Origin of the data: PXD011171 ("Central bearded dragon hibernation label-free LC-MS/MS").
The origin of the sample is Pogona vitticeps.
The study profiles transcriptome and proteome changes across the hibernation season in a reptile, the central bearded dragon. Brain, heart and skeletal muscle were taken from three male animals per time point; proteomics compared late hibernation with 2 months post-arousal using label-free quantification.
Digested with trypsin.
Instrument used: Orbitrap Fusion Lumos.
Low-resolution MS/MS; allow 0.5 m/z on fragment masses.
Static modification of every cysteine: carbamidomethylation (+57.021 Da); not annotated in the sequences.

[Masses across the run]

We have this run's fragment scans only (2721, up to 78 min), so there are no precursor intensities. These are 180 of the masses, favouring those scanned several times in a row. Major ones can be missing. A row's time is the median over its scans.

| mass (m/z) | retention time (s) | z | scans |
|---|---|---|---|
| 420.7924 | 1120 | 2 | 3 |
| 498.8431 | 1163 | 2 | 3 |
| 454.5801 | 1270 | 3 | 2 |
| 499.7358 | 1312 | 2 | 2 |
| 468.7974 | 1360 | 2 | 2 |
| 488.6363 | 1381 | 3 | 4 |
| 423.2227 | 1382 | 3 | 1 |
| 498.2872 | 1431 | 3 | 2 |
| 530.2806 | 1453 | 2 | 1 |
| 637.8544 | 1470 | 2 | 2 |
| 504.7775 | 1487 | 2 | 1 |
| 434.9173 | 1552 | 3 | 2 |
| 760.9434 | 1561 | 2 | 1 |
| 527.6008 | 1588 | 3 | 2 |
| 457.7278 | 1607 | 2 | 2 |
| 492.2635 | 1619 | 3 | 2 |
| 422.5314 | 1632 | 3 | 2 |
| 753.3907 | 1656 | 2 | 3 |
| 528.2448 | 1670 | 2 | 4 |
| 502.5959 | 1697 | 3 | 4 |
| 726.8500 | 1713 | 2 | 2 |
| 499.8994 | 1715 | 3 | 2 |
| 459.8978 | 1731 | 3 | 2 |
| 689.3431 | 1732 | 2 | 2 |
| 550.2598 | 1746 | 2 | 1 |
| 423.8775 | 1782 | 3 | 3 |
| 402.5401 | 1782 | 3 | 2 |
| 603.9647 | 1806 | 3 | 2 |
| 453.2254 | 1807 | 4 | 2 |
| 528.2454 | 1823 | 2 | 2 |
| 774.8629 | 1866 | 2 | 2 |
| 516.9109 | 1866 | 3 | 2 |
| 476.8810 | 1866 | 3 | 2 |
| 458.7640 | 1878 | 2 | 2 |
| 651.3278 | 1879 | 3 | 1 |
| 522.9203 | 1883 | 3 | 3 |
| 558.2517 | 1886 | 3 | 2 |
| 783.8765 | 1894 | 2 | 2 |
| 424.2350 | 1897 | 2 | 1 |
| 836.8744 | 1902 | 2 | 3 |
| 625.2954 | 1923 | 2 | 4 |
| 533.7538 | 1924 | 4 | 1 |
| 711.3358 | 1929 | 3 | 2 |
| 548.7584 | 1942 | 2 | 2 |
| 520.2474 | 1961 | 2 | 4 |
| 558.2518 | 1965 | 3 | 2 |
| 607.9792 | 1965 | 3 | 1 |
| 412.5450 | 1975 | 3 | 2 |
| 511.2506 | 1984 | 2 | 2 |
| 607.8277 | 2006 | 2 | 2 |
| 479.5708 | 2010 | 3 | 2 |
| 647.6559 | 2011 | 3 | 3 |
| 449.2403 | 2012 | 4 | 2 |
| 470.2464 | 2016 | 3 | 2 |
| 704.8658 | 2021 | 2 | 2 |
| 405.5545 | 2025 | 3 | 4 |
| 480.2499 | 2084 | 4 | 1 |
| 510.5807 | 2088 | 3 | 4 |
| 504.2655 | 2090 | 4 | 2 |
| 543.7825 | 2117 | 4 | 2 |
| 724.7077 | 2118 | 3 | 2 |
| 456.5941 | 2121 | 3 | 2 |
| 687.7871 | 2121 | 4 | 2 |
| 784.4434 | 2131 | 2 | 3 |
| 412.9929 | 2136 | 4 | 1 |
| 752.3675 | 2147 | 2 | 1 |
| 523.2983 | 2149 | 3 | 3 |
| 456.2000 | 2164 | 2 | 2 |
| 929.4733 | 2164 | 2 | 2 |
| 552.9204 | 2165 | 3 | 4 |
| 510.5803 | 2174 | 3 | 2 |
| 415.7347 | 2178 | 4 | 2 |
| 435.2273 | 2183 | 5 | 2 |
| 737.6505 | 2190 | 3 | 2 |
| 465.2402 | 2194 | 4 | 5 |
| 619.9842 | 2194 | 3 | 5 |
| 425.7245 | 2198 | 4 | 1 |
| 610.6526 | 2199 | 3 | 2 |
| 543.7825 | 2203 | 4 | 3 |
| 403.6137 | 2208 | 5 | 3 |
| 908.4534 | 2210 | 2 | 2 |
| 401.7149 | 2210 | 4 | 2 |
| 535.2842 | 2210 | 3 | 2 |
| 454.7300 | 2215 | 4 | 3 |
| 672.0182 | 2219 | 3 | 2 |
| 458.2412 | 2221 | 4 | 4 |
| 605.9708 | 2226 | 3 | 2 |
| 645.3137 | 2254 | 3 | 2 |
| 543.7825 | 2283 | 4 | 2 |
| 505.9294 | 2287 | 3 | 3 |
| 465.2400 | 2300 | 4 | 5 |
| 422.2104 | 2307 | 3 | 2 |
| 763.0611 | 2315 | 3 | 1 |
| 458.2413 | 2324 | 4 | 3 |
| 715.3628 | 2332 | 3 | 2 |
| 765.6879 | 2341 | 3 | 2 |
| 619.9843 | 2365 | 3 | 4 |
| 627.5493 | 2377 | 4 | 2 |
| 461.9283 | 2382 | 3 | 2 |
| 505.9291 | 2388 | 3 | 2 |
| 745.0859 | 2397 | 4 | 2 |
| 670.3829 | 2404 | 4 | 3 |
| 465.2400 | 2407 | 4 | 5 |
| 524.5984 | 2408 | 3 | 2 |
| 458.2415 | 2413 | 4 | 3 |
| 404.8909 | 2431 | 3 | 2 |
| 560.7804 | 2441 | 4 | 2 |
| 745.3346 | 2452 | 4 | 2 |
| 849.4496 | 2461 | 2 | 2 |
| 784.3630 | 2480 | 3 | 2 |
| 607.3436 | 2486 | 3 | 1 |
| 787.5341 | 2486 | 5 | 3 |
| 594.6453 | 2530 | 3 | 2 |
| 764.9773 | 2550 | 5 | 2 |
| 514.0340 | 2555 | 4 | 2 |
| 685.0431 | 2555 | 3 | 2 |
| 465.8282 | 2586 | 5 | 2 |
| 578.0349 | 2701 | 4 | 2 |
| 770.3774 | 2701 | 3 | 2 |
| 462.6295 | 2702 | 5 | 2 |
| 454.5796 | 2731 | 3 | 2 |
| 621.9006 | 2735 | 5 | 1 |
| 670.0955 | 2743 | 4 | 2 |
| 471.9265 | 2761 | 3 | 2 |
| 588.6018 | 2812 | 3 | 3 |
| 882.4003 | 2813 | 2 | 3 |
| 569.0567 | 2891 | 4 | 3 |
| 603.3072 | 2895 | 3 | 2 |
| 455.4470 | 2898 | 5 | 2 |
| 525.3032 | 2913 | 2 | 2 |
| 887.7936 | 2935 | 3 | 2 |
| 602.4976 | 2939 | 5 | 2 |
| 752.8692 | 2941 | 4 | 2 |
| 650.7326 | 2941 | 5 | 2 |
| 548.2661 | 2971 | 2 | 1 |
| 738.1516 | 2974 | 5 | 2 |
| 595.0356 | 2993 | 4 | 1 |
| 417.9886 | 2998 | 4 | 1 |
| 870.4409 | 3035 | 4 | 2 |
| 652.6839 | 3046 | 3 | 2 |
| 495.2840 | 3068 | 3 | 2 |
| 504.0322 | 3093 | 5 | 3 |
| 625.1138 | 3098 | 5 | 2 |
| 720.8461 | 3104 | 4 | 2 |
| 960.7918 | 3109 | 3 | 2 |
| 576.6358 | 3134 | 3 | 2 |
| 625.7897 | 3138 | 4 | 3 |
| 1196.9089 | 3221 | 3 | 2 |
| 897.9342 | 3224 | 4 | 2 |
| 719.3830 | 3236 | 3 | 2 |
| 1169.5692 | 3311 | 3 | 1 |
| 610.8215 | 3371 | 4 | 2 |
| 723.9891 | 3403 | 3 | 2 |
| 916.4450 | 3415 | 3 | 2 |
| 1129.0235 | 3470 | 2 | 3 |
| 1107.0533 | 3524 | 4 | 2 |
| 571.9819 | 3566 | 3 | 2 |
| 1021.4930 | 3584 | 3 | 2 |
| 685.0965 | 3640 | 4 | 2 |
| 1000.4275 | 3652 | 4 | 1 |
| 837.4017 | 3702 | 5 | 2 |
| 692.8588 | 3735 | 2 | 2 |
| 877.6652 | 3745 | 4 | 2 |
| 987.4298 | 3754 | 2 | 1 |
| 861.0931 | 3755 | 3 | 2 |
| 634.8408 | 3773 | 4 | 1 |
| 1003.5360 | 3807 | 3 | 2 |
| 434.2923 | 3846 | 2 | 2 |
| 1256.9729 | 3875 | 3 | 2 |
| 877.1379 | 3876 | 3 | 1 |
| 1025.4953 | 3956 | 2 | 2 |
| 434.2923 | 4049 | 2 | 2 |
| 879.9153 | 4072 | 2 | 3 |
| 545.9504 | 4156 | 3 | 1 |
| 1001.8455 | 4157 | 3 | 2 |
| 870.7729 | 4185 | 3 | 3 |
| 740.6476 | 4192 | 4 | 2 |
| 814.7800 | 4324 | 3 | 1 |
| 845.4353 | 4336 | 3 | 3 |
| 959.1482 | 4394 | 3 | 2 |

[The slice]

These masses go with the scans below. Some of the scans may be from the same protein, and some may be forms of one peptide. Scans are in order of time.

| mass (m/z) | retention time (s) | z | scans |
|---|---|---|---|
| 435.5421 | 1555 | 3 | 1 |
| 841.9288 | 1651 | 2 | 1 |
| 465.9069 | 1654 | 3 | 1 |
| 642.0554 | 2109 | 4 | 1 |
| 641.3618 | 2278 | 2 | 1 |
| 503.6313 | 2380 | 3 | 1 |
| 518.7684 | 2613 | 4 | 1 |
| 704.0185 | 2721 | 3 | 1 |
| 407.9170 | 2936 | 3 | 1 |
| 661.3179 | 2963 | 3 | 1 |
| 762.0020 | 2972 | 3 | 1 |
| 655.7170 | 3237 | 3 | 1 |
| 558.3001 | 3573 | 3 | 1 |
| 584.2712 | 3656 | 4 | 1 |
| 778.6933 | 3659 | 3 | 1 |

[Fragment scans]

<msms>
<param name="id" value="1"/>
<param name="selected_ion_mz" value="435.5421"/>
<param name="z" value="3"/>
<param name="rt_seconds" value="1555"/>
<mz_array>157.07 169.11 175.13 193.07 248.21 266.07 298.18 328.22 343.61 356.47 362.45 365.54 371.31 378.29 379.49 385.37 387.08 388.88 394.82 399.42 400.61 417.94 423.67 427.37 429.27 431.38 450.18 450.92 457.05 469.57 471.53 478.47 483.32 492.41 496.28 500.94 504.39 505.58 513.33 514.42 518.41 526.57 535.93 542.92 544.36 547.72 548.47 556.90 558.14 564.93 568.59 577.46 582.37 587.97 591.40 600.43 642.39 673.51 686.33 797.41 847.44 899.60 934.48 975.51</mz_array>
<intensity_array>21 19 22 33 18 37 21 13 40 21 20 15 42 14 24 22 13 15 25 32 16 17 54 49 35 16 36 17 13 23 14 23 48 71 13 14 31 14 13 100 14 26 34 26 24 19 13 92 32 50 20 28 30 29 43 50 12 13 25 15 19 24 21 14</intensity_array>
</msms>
Leading candidate: HKYEKPAEESS (confidence 99%)
What each peak is: {"556.90": "b9++", "492.41": "b8++", "600.43": "b10++", "483.32": "b8-H2O++", "591.40": "b10-H2O++", "343.61": "b5++", "266.07": "b2", "429.27": "b3", "193.07": "y2", "686.33": "b5"}

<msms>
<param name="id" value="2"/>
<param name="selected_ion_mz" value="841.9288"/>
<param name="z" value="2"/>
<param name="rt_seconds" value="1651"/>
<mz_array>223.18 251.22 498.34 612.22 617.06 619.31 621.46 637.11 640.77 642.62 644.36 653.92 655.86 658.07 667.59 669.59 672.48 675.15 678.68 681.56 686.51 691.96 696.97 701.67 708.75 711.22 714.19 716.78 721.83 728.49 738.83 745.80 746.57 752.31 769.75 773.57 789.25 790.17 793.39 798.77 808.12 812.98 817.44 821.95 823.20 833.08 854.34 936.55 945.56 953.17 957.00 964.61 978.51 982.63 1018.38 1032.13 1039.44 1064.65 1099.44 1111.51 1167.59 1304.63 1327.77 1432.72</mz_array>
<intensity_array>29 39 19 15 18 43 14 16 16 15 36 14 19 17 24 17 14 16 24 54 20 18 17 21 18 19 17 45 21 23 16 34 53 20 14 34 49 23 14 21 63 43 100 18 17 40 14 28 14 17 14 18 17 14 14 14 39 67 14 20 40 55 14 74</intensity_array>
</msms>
Against scan 1, this peptide measures about 378.24 Da heavier. Moved by the same mass, divided by the ion's charge: scan 1's b2 to 644.36 (b5 here), b5 to 1064.65 (b8 here), b8++ to 681.56 (b11++ here).
Leading candidate: HIKHKYEKPAEESS (confidence 99%)
What each peak is: {"1432.72": "y12", "1064.65": "b8", "1304.63": "y11", "681.56": "b11++", "716.78": "y12++", "619.31": "y6", "833.08": "parent-H2O++", "1167.59": "y10", "1039.44": "y9", "251.22": "b2", "644.36": "b5", "773.57": "y13++", "223.18": "a2", "936.55": "b7", "498.34": "b4-H2O", "617.06": "b10++"}

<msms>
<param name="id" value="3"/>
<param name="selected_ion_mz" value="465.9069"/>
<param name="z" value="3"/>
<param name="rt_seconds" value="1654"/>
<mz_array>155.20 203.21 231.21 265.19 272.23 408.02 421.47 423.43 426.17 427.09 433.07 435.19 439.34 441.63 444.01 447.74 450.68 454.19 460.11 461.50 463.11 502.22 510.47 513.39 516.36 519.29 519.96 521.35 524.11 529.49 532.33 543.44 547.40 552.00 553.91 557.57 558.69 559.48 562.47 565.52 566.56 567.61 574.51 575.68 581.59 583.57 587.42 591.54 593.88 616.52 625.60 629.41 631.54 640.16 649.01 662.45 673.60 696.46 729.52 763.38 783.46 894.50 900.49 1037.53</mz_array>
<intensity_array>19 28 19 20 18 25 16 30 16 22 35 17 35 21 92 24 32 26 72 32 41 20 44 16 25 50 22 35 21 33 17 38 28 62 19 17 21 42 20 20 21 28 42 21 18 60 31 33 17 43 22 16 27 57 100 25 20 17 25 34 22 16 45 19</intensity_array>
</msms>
Leading candidate: VMKHHTDLEASK (confidence 99%)
What each peak is: {"649.01": "y11++", "460.11": "parent-H2O+++", "583.57": "y10++", "519.29": "y9++", "900.49": "y8", "433.07": "y11+++", "763.38": "y7", "450.68": "y8++", "203.21": "a2", "547.40": "y5", "662.45": "y6", "625.60": "b11++", "231.21": "b2", "1037.53": "y9"}

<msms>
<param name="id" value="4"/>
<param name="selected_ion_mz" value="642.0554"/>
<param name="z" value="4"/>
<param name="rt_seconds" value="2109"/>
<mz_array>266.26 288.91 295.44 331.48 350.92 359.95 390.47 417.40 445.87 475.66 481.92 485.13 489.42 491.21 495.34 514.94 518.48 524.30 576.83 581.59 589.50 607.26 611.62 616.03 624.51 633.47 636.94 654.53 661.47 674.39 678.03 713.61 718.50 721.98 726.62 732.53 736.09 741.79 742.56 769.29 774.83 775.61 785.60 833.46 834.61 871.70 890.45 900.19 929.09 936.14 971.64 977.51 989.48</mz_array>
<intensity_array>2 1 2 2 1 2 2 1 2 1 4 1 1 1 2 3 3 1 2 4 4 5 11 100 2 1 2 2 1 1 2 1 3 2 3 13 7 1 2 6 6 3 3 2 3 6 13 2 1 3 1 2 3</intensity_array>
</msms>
Leading candidate: no reliable match

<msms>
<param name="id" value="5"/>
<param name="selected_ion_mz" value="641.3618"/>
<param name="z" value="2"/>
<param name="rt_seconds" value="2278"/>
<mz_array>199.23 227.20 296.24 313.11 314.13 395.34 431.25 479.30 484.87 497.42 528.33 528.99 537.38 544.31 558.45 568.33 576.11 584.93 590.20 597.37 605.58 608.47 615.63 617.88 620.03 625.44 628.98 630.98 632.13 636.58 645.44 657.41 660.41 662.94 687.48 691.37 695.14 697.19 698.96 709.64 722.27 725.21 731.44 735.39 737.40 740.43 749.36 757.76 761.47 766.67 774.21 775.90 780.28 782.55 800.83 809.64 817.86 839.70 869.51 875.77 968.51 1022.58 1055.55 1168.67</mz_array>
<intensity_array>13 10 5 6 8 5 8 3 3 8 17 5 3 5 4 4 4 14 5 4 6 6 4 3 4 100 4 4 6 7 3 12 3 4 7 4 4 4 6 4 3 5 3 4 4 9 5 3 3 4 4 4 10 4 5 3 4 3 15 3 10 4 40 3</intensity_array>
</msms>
Leading candidate: ILSVEDPPQRK (confidence 99%)
What each peak is: {"625.44": "y5", "1055.55": "y9", "528.33": "y4", "869.51": "y7", "584.93": "y10++", "199.23": "a2", "657.41": "b6", "227.20": "b2", "968.51": "y8", "740.43": "y6", "314.13": "b3", "431.25": "y3", "395.34": "b4-H2O", "296.24": "b3-H2O", "1168.67": "y10", "484.87": "y8++"}

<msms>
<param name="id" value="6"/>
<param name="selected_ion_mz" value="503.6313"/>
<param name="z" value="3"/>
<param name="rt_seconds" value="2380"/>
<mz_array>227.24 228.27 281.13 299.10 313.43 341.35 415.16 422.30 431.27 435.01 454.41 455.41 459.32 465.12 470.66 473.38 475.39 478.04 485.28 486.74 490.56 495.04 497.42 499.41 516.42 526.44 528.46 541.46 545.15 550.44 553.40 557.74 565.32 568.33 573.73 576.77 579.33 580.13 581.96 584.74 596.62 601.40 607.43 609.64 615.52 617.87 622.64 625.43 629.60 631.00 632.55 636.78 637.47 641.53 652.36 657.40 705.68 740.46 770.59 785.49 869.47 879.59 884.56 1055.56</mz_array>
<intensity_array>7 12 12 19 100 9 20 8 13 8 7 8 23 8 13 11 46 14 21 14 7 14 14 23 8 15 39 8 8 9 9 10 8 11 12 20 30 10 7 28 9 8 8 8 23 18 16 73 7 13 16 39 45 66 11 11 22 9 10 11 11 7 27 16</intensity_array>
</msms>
Relative to scan 5, the neutral mass is about 227.16 Da heavier. The peaks in common include that scan's y3, y5, y6, y7, y9 and y10++. Shifted by that mass: scan 5's b2 to 454.41 (b4 here), b3 to 541.46 (b5 here), b6 to 884.56 (b8 here).
Leading candidate: VKILSVEDPPQRK (confidence 99%)
What each peak is: {"313.43": "a3 or y5++", "625.43": "y5", "641.53": "y11++", "528.46": "y4 or y9++", "584.74": "y10++", "884.56": "b8", "705.68": "y12++", "1055.56": "y9", "431.27": "y3", "228.27": "b2", "869.47": "y7", "740.46": "y6", "341.35": "b3", "541.46": "b5", "607.43": "y5-H2O", "454.41": "b4"}

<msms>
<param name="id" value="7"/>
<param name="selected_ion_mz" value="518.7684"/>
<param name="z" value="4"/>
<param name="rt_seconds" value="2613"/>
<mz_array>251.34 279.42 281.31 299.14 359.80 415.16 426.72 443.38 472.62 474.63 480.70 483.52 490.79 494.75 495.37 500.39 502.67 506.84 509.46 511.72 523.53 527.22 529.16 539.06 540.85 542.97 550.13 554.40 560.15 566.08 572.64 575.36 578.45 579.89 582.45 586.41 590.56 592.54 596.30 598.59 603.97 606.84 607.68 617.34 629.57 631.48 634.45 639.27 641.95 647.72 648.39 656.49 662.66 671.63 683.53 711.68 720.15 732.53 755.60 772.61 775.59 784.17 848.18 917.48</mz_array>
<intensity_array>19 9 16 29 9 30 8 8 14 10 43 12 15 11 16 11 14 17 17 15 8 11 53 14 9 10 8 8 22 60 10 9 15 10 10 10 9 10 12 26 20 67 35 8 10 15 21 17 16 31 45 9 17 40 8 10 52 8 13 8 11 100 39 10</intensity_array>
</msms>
Leading candidate: MFVKGAPEGVIDRCTHVR (confidence 99%)
What each peak is: {"784.17": "y14++", "606.84": "y10++", "720.15": "y12++", "671.63": "y11++", "848.18": "y15++", "647.72": "y17+++", "634.45": "b6", "578.45": "y9++", "755.60": "y13++", "917.48": "b9", "617.34": "b6-NH3"}

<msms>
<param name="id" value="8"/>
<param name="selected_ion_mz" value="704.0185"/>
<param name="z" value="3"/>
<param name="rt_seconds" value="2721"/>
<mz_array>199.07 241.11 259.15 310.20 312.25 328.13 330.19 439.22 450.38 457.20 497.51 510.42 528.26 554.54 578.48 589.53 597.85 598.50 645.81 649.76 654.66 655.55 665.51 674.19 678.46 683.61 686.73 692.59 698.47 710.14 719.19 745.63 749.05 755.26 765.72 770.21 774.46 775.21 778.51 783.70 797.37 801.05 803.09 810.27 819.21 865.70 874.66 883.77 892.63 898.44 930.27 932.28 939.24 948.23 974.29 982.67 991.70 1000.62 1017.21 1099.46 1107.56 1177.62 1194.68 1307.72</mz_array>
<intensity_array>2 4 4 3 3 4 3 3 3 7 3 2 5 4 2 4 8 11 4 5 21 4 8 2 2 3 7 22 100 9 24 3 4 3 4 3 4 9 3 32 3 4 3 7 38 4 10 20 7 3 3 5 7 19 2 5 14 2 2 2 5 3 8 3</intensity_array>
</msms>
Leading candidate: QSEEAEELSNTNLSKFRK (confidence 99%)
What each peak is: {"698.47": "parent-H2O+++", "819.21": "y14++", "783.70": "y13++", "719.19": "y12++", "654.66": "y11++", "883.77": "y15++", "948.23": "y16++", "991.70": "y17++", "874.66": "y7-H2O or y15-H2O++", "775.21": "y13-NH3++ or a7", "710.14": "y12-H2O++", "665.51": "y5", "1194.68": "y10", "597.85": "y10++", "457.20": "b4-NH3", "892.63": "y7", "1107.56": "y9", "528.26": "b5-NH3", "554.54": "y9++", "328.13": "b3-NH3", "778.51": "y6", "898.44": "b8-H2O", "450.38": "y3", "1307.72": "y11", "1099.46": "b10-H2O", "674.19": "b6", "578.48": "y4", "199.07": "b2-NH3"}

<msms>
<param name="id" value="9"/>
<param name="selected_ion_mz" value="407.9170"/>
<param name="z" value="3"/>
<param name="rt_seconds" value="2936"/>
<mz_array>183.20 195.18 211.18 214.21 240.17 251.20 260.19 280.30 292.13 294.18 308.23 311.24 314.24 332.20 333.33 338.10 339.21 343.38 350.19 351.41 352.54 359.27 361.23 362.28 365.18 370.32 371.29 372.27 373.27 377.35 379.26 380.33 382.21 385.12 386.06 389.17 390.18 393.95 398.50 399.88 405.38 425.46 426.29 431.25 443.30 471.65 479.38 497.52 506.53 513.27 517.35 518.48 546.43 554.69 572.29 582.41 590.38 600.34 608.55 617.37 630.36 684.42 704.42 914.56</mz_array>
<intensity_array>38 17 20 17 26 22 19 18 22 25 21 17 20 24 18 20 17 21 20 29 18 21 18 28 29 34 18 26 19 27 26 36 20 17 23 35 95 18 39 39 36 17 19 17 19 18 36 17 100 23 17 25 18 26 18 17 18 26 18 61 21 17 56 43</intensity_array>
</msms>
Leading candidate: IPPPLPQFGKK (confidence 99%)
What each peak is: {"506.53": "y9++", "704.42": "y6", "914.56": "y8", "183.20": "a2", "405.38": "b4", "479.38": "y4", "370.32": "y10+++", "372.27": "b7++", "518.48": "b5", "332.20": "y3", "308.23": "b3 or b6++", "314.24": "y3-H2O", "211.18": "b2", "280.30": "a3"}

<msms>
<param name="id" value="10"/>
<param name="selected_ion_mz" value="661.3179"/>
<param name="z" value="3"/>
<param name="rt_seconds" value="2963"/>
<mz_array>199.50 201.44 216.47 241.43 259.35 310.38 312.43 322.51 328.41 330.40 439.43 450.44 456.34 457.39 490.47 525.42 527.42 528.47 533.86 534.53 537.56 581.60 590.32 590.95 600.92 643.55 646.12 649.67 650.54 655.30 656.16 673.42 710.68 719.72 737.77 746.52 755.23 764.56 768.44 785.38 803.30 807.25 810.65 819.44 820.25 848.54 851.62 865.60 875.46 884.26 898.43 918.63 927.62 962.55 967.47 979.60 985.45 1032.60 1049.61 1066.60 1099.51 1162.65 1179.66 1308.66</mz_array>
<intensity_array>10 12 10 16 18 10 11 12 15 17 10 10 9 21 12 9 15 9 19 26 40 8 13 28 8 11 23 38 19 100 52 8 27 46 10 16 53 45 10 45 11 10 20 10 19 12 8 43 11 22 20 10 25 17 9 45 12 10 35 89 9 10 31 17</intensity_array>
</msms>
Against scan 8, the neutral mass is about 128.10 Da lighter. Moved by the same mass: that scan's y4 to 450.44 (y3 here), y5 to 537.56 (y4 here), y6 to 650.54 (y5 here), y7 to 764.56 (y6 here), y9 to 979.60 (y8 here).
Leading candidate: QSEEAEELSNTNLSKFR (confidence 99%)
What each peak is: {"1066.60": "y9", "755.23": "y13++", "719.72": "y12++", "979.60": "y8", "764.56": "y6", "785.38": "b7-H2O", "865.60": "y7", "537.56": "y4", "1179.66": "y10", "927.62": "y16++", "646.12": "y11-H2O++", "884.26": "y15++", "810.65": "y14-H2O++", "898.43": "b8-H2O", "650.54": "y5", "533.86": "y9++", "1308.66": "y11", "848.54": "y7-NH3", "490.47": "y8++", "803.30": "b7", "450.44": "y3", "819.44": "y14++", "456.34": "b4-H2O", "1099.51": "b10-H2O", "581.60": "y10-H2O++", "600.92": "b11-H2O++"}

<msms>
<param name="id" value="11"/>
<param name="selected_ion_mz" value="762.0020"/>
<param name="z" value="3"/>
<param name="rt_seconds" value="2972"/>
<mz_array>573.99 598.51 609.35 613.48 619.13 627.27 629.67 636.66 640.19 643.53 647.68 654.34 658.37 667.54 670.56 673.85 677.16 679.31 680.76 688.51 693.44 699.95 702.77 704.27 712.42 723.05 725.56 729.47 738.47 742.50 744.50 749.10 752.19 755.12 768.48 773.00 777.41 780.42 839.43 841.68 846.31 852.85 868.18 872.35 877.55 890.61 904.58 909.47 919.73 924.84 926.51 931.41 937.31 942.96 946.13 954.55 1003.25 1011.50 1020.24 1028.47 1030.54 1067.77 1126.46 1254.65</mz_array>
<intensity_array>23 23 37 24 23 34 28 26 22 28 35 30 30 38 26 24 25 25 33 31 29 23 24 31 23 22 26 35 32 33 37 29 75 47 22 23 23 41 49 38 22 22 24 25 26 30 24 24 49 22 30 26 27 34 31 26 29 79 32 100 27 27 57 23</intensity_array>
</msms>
Leading candidate: IAEHNQSYSQDGDTETFWR (confidence 99%)
What each peak is: {"1011.50": "y8", "1126.46": "y9", "839.43": "y6", "780.42": "b7", "609.35": "y4", "738.47": "y5", "693.44": "b6", "1030.54": "b9", "954.55": "y7", "1254.65": "y10"}

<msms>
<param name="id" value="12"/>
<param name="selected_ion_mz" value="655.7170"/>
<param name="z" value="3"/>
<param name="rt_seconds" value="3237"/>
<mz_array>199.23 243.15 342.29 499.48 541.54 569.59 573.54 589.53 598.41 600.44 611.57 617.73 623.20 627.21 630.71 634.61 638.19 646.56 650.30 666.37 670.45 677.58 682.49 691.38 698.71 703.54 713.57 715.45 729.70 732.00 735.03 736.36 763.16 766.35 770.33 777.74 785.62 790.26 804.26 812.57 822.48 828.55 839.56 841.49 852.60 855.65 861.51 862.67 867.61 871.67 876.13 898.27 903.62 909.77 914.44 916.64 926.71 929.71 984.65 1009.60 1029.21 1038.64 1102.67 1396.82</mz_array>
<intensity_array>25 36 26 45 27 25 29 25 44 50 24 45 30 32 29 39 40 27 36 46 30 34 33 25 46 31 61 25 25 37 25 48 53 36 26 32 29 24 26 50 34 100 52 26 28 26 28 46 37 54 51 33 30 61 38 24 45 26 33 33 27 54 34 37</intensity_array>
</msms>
Leading candidate: IEVVKPSDLGVDLTPRVK (confidence 99%)
What each peak is: {"828.55": "y7", "713.57": "y6", "1038.64": "b10", "763.16": "y14++", "812.57": "y15++", "600.44": "y5", "666.37": "b6", "926.71": "y17++", "499.48": "y4", "1396.82": "y13", "243.15": "b2", "984.65": "y9", "627.21": "b12++", "342.29": "b3", "569.59": "b11++"}

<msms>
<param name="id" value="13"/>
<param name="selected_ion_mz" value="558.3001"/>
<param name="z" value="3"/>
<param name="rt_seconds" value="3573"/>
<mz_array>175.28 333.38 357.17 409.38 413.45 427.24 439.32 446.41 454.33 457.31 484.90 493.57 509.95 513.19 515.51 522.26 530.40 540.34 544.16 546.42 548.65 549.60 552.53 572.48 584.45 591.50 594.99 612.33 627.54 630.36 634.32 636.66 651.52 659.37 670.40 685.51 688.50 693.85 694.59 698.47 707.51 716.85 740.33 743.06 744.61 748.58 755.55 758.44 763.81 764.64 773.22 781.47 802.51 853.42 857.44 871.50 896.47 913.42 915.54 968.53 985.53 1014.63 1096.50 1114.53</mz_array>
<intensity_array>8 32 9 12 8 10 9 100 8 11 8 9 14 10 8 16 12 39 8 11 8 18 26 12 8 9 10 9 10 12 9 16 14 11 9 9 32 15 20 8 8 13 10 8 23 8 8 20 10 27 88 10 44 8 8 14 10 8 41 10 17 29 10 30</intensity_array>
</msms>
Leading candidate: GAGTDEKVLNEILASR (confidence 99%)
What each peak is: {"446.41": "y4", "773.22": "y14++", "802.51": "y7", "915.54": "y8", "333.38": "y3", "688.50": "y6", "1114.53": "b11", "1014.63": "y9", "552.53": "parent-H2O+++", "744.61": "y13++", "758.44": "b8", "985.53": "b10", "636.66": "y11++", "693.85": "y12++", "871.50": "b9", "659.37": "b7", "427.24": "b9-H2O++", "627.54": "y11-H2O++", "670.40": "y6-H2O", "493.57": "b10++", "175.28": "y1", "853.42": "b9-H2O"}

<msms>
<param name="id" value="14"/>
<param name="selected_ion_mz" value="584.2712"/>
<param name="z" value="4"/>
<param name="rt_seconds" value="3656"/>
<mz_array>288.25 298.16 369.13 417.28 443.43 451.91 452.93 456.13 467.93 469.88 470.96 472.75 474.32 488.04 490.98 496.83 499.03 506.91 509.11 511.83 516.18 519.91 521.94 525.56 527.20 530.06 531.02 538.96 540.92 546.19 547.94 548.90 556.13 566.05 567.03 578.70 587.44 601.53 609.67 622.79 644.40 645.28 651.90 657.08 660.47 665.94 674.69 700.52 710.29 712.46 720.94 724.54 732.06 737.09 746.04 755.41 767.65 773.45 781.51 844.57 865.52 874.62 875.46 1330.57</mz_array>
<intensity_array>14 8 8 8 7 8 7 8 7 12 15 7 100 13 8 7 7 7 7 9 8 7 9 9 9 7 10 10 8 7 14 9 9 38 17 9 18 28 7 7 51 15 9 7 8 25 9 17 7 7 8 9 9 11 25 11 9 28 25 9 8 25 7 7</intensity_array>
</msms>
Leading candidate: CHAFEKEWLECAEGIGELR (confidence 99%)
What each peak is: {"474.32": "y4", "644.40": "y6", "601.53": "b9++", "773.45": "y7", "874.62": "b14++", "781.51": "b12++ or y13++", "665.94": "b10++", "746.04": "b11++", "587.44": "y5", "288.25": "y2", "737.09": "b11-H2O++", "755.41": "b6-H2O or y7-H2O", "844.57": "y8", "369.13": "b3", "865.52": "b14-H2O++", "298.16": "b2", "516.18": "b4", "451.91": "b7++", "417.28": "y3", "1330.57": "b10"}

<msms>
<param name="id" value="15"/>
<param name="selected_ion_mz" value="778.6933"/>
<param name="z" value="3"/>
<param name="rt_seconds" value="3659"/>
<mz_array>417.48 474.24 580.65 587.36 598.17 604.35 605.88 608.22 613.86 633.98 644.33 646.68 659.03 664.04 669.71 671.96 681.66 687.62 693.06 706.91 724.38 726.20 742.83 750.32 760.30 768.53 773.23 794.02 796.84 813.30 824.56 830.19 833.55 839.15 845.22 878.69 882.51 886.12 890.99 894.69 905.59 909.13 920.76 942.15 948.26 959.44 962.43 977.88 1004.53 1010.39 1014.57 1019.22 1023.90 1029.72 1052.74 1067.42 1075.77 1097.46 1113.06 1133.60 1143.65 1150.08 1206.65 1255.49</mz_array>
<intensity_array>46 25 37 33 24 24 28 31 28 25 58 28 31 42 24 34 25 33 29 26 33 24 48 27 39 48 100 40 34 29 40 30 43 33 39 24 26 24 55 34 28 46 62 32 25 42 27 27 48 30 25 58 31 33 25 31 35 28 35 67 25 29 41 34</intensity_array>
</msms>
The same neutral mass as scan 14, at another charge and at about the same time. The peaks in common include scan 14's y3, y4, y5 and y6.
Leading candidate: CHAFEKEWLECAEGIGELR (confidence 99%)
What each peak is: {"1133.60": "y10", "644.33": "y6", "1019.22": "y17++", "1004.53": "y9", "417.48": "y3", "959.44": "b16++", "587.36": "y5", "1023.90": "b17++", "474.24": "y4"}

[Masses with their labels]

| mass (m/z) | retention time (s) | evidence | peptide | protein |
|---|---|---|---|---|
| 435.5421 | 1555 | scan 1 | HKYEKPAEESS | UQCR10 |
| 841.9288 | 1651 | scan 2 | HIKHKYEKPAEESS | UQCR10 |
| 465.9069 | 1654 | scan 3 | VMKHHTDLEASK | CKMT2 |
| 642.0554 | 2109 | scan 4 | unknown | - |
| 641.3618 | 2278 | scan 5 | ILSVEDPPQRK | ETFB |
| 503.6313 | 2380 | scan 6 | VKILSVEDPPQRK | ETFB |
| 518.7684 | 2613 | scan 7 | MFVKGAPEGVIDRCTHVR | ATP2A2 |
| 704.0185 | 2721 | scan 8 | QSEEAEELSNTNLSKFRK | Myosin-4-like (A0ABM5FM93) |
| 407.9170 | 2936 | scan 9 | IPPPLPQFGKK | CKMT2 |
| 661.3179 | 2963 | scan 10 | QSEEAEELSNTNLSKFR | Myosin-4-like (A0ABM5FM93) |
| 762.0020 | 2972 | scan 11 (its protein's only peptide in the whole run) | IAEHNQSYSQDGDTETFWR | TMPO (rests on one peptide) |
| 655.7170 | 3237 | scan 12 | IEVVKPSDLGVDLTPRVK | ETFB |
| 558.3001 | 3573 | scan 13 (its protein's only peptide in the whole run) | GAGTDEKVLNEILASR | ANXA5 (rests on one peptide) |
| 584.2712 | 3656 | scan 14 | CHAFEKEWLECAEGIGELR | NDUFS5 |
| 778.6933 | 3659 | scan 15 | CHAFEKEWLECAEGIGELR | NDUFS5 |

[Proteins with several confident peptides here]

- Scans 1 and 2: 2 peptides of Complex III subunit 9 (UQCR10, A0A6J0UBC0). These scans cover residues 54-67 of its 67 residues.
- Scans 3 and 9: 2 peptides of Creatine kinase S-type, mitochondrial (CKMT2, A0A6J0TID5). These scans cover residues 138-149 and 409-419 of its 419 residues.
- Scans 5, 6 and 12: 3 peptides of Electron transfer flavoprotein subunit beta (ETFB, A0ABM5ET46). These scans cover residues 208-236 of its 257 residues.
- Scans 8 and 10: 2 peptides of Myosin-4-like (LOC110075059, A0ABM5FM93). These scans cover residues 1884-1901 of its 1939 residues.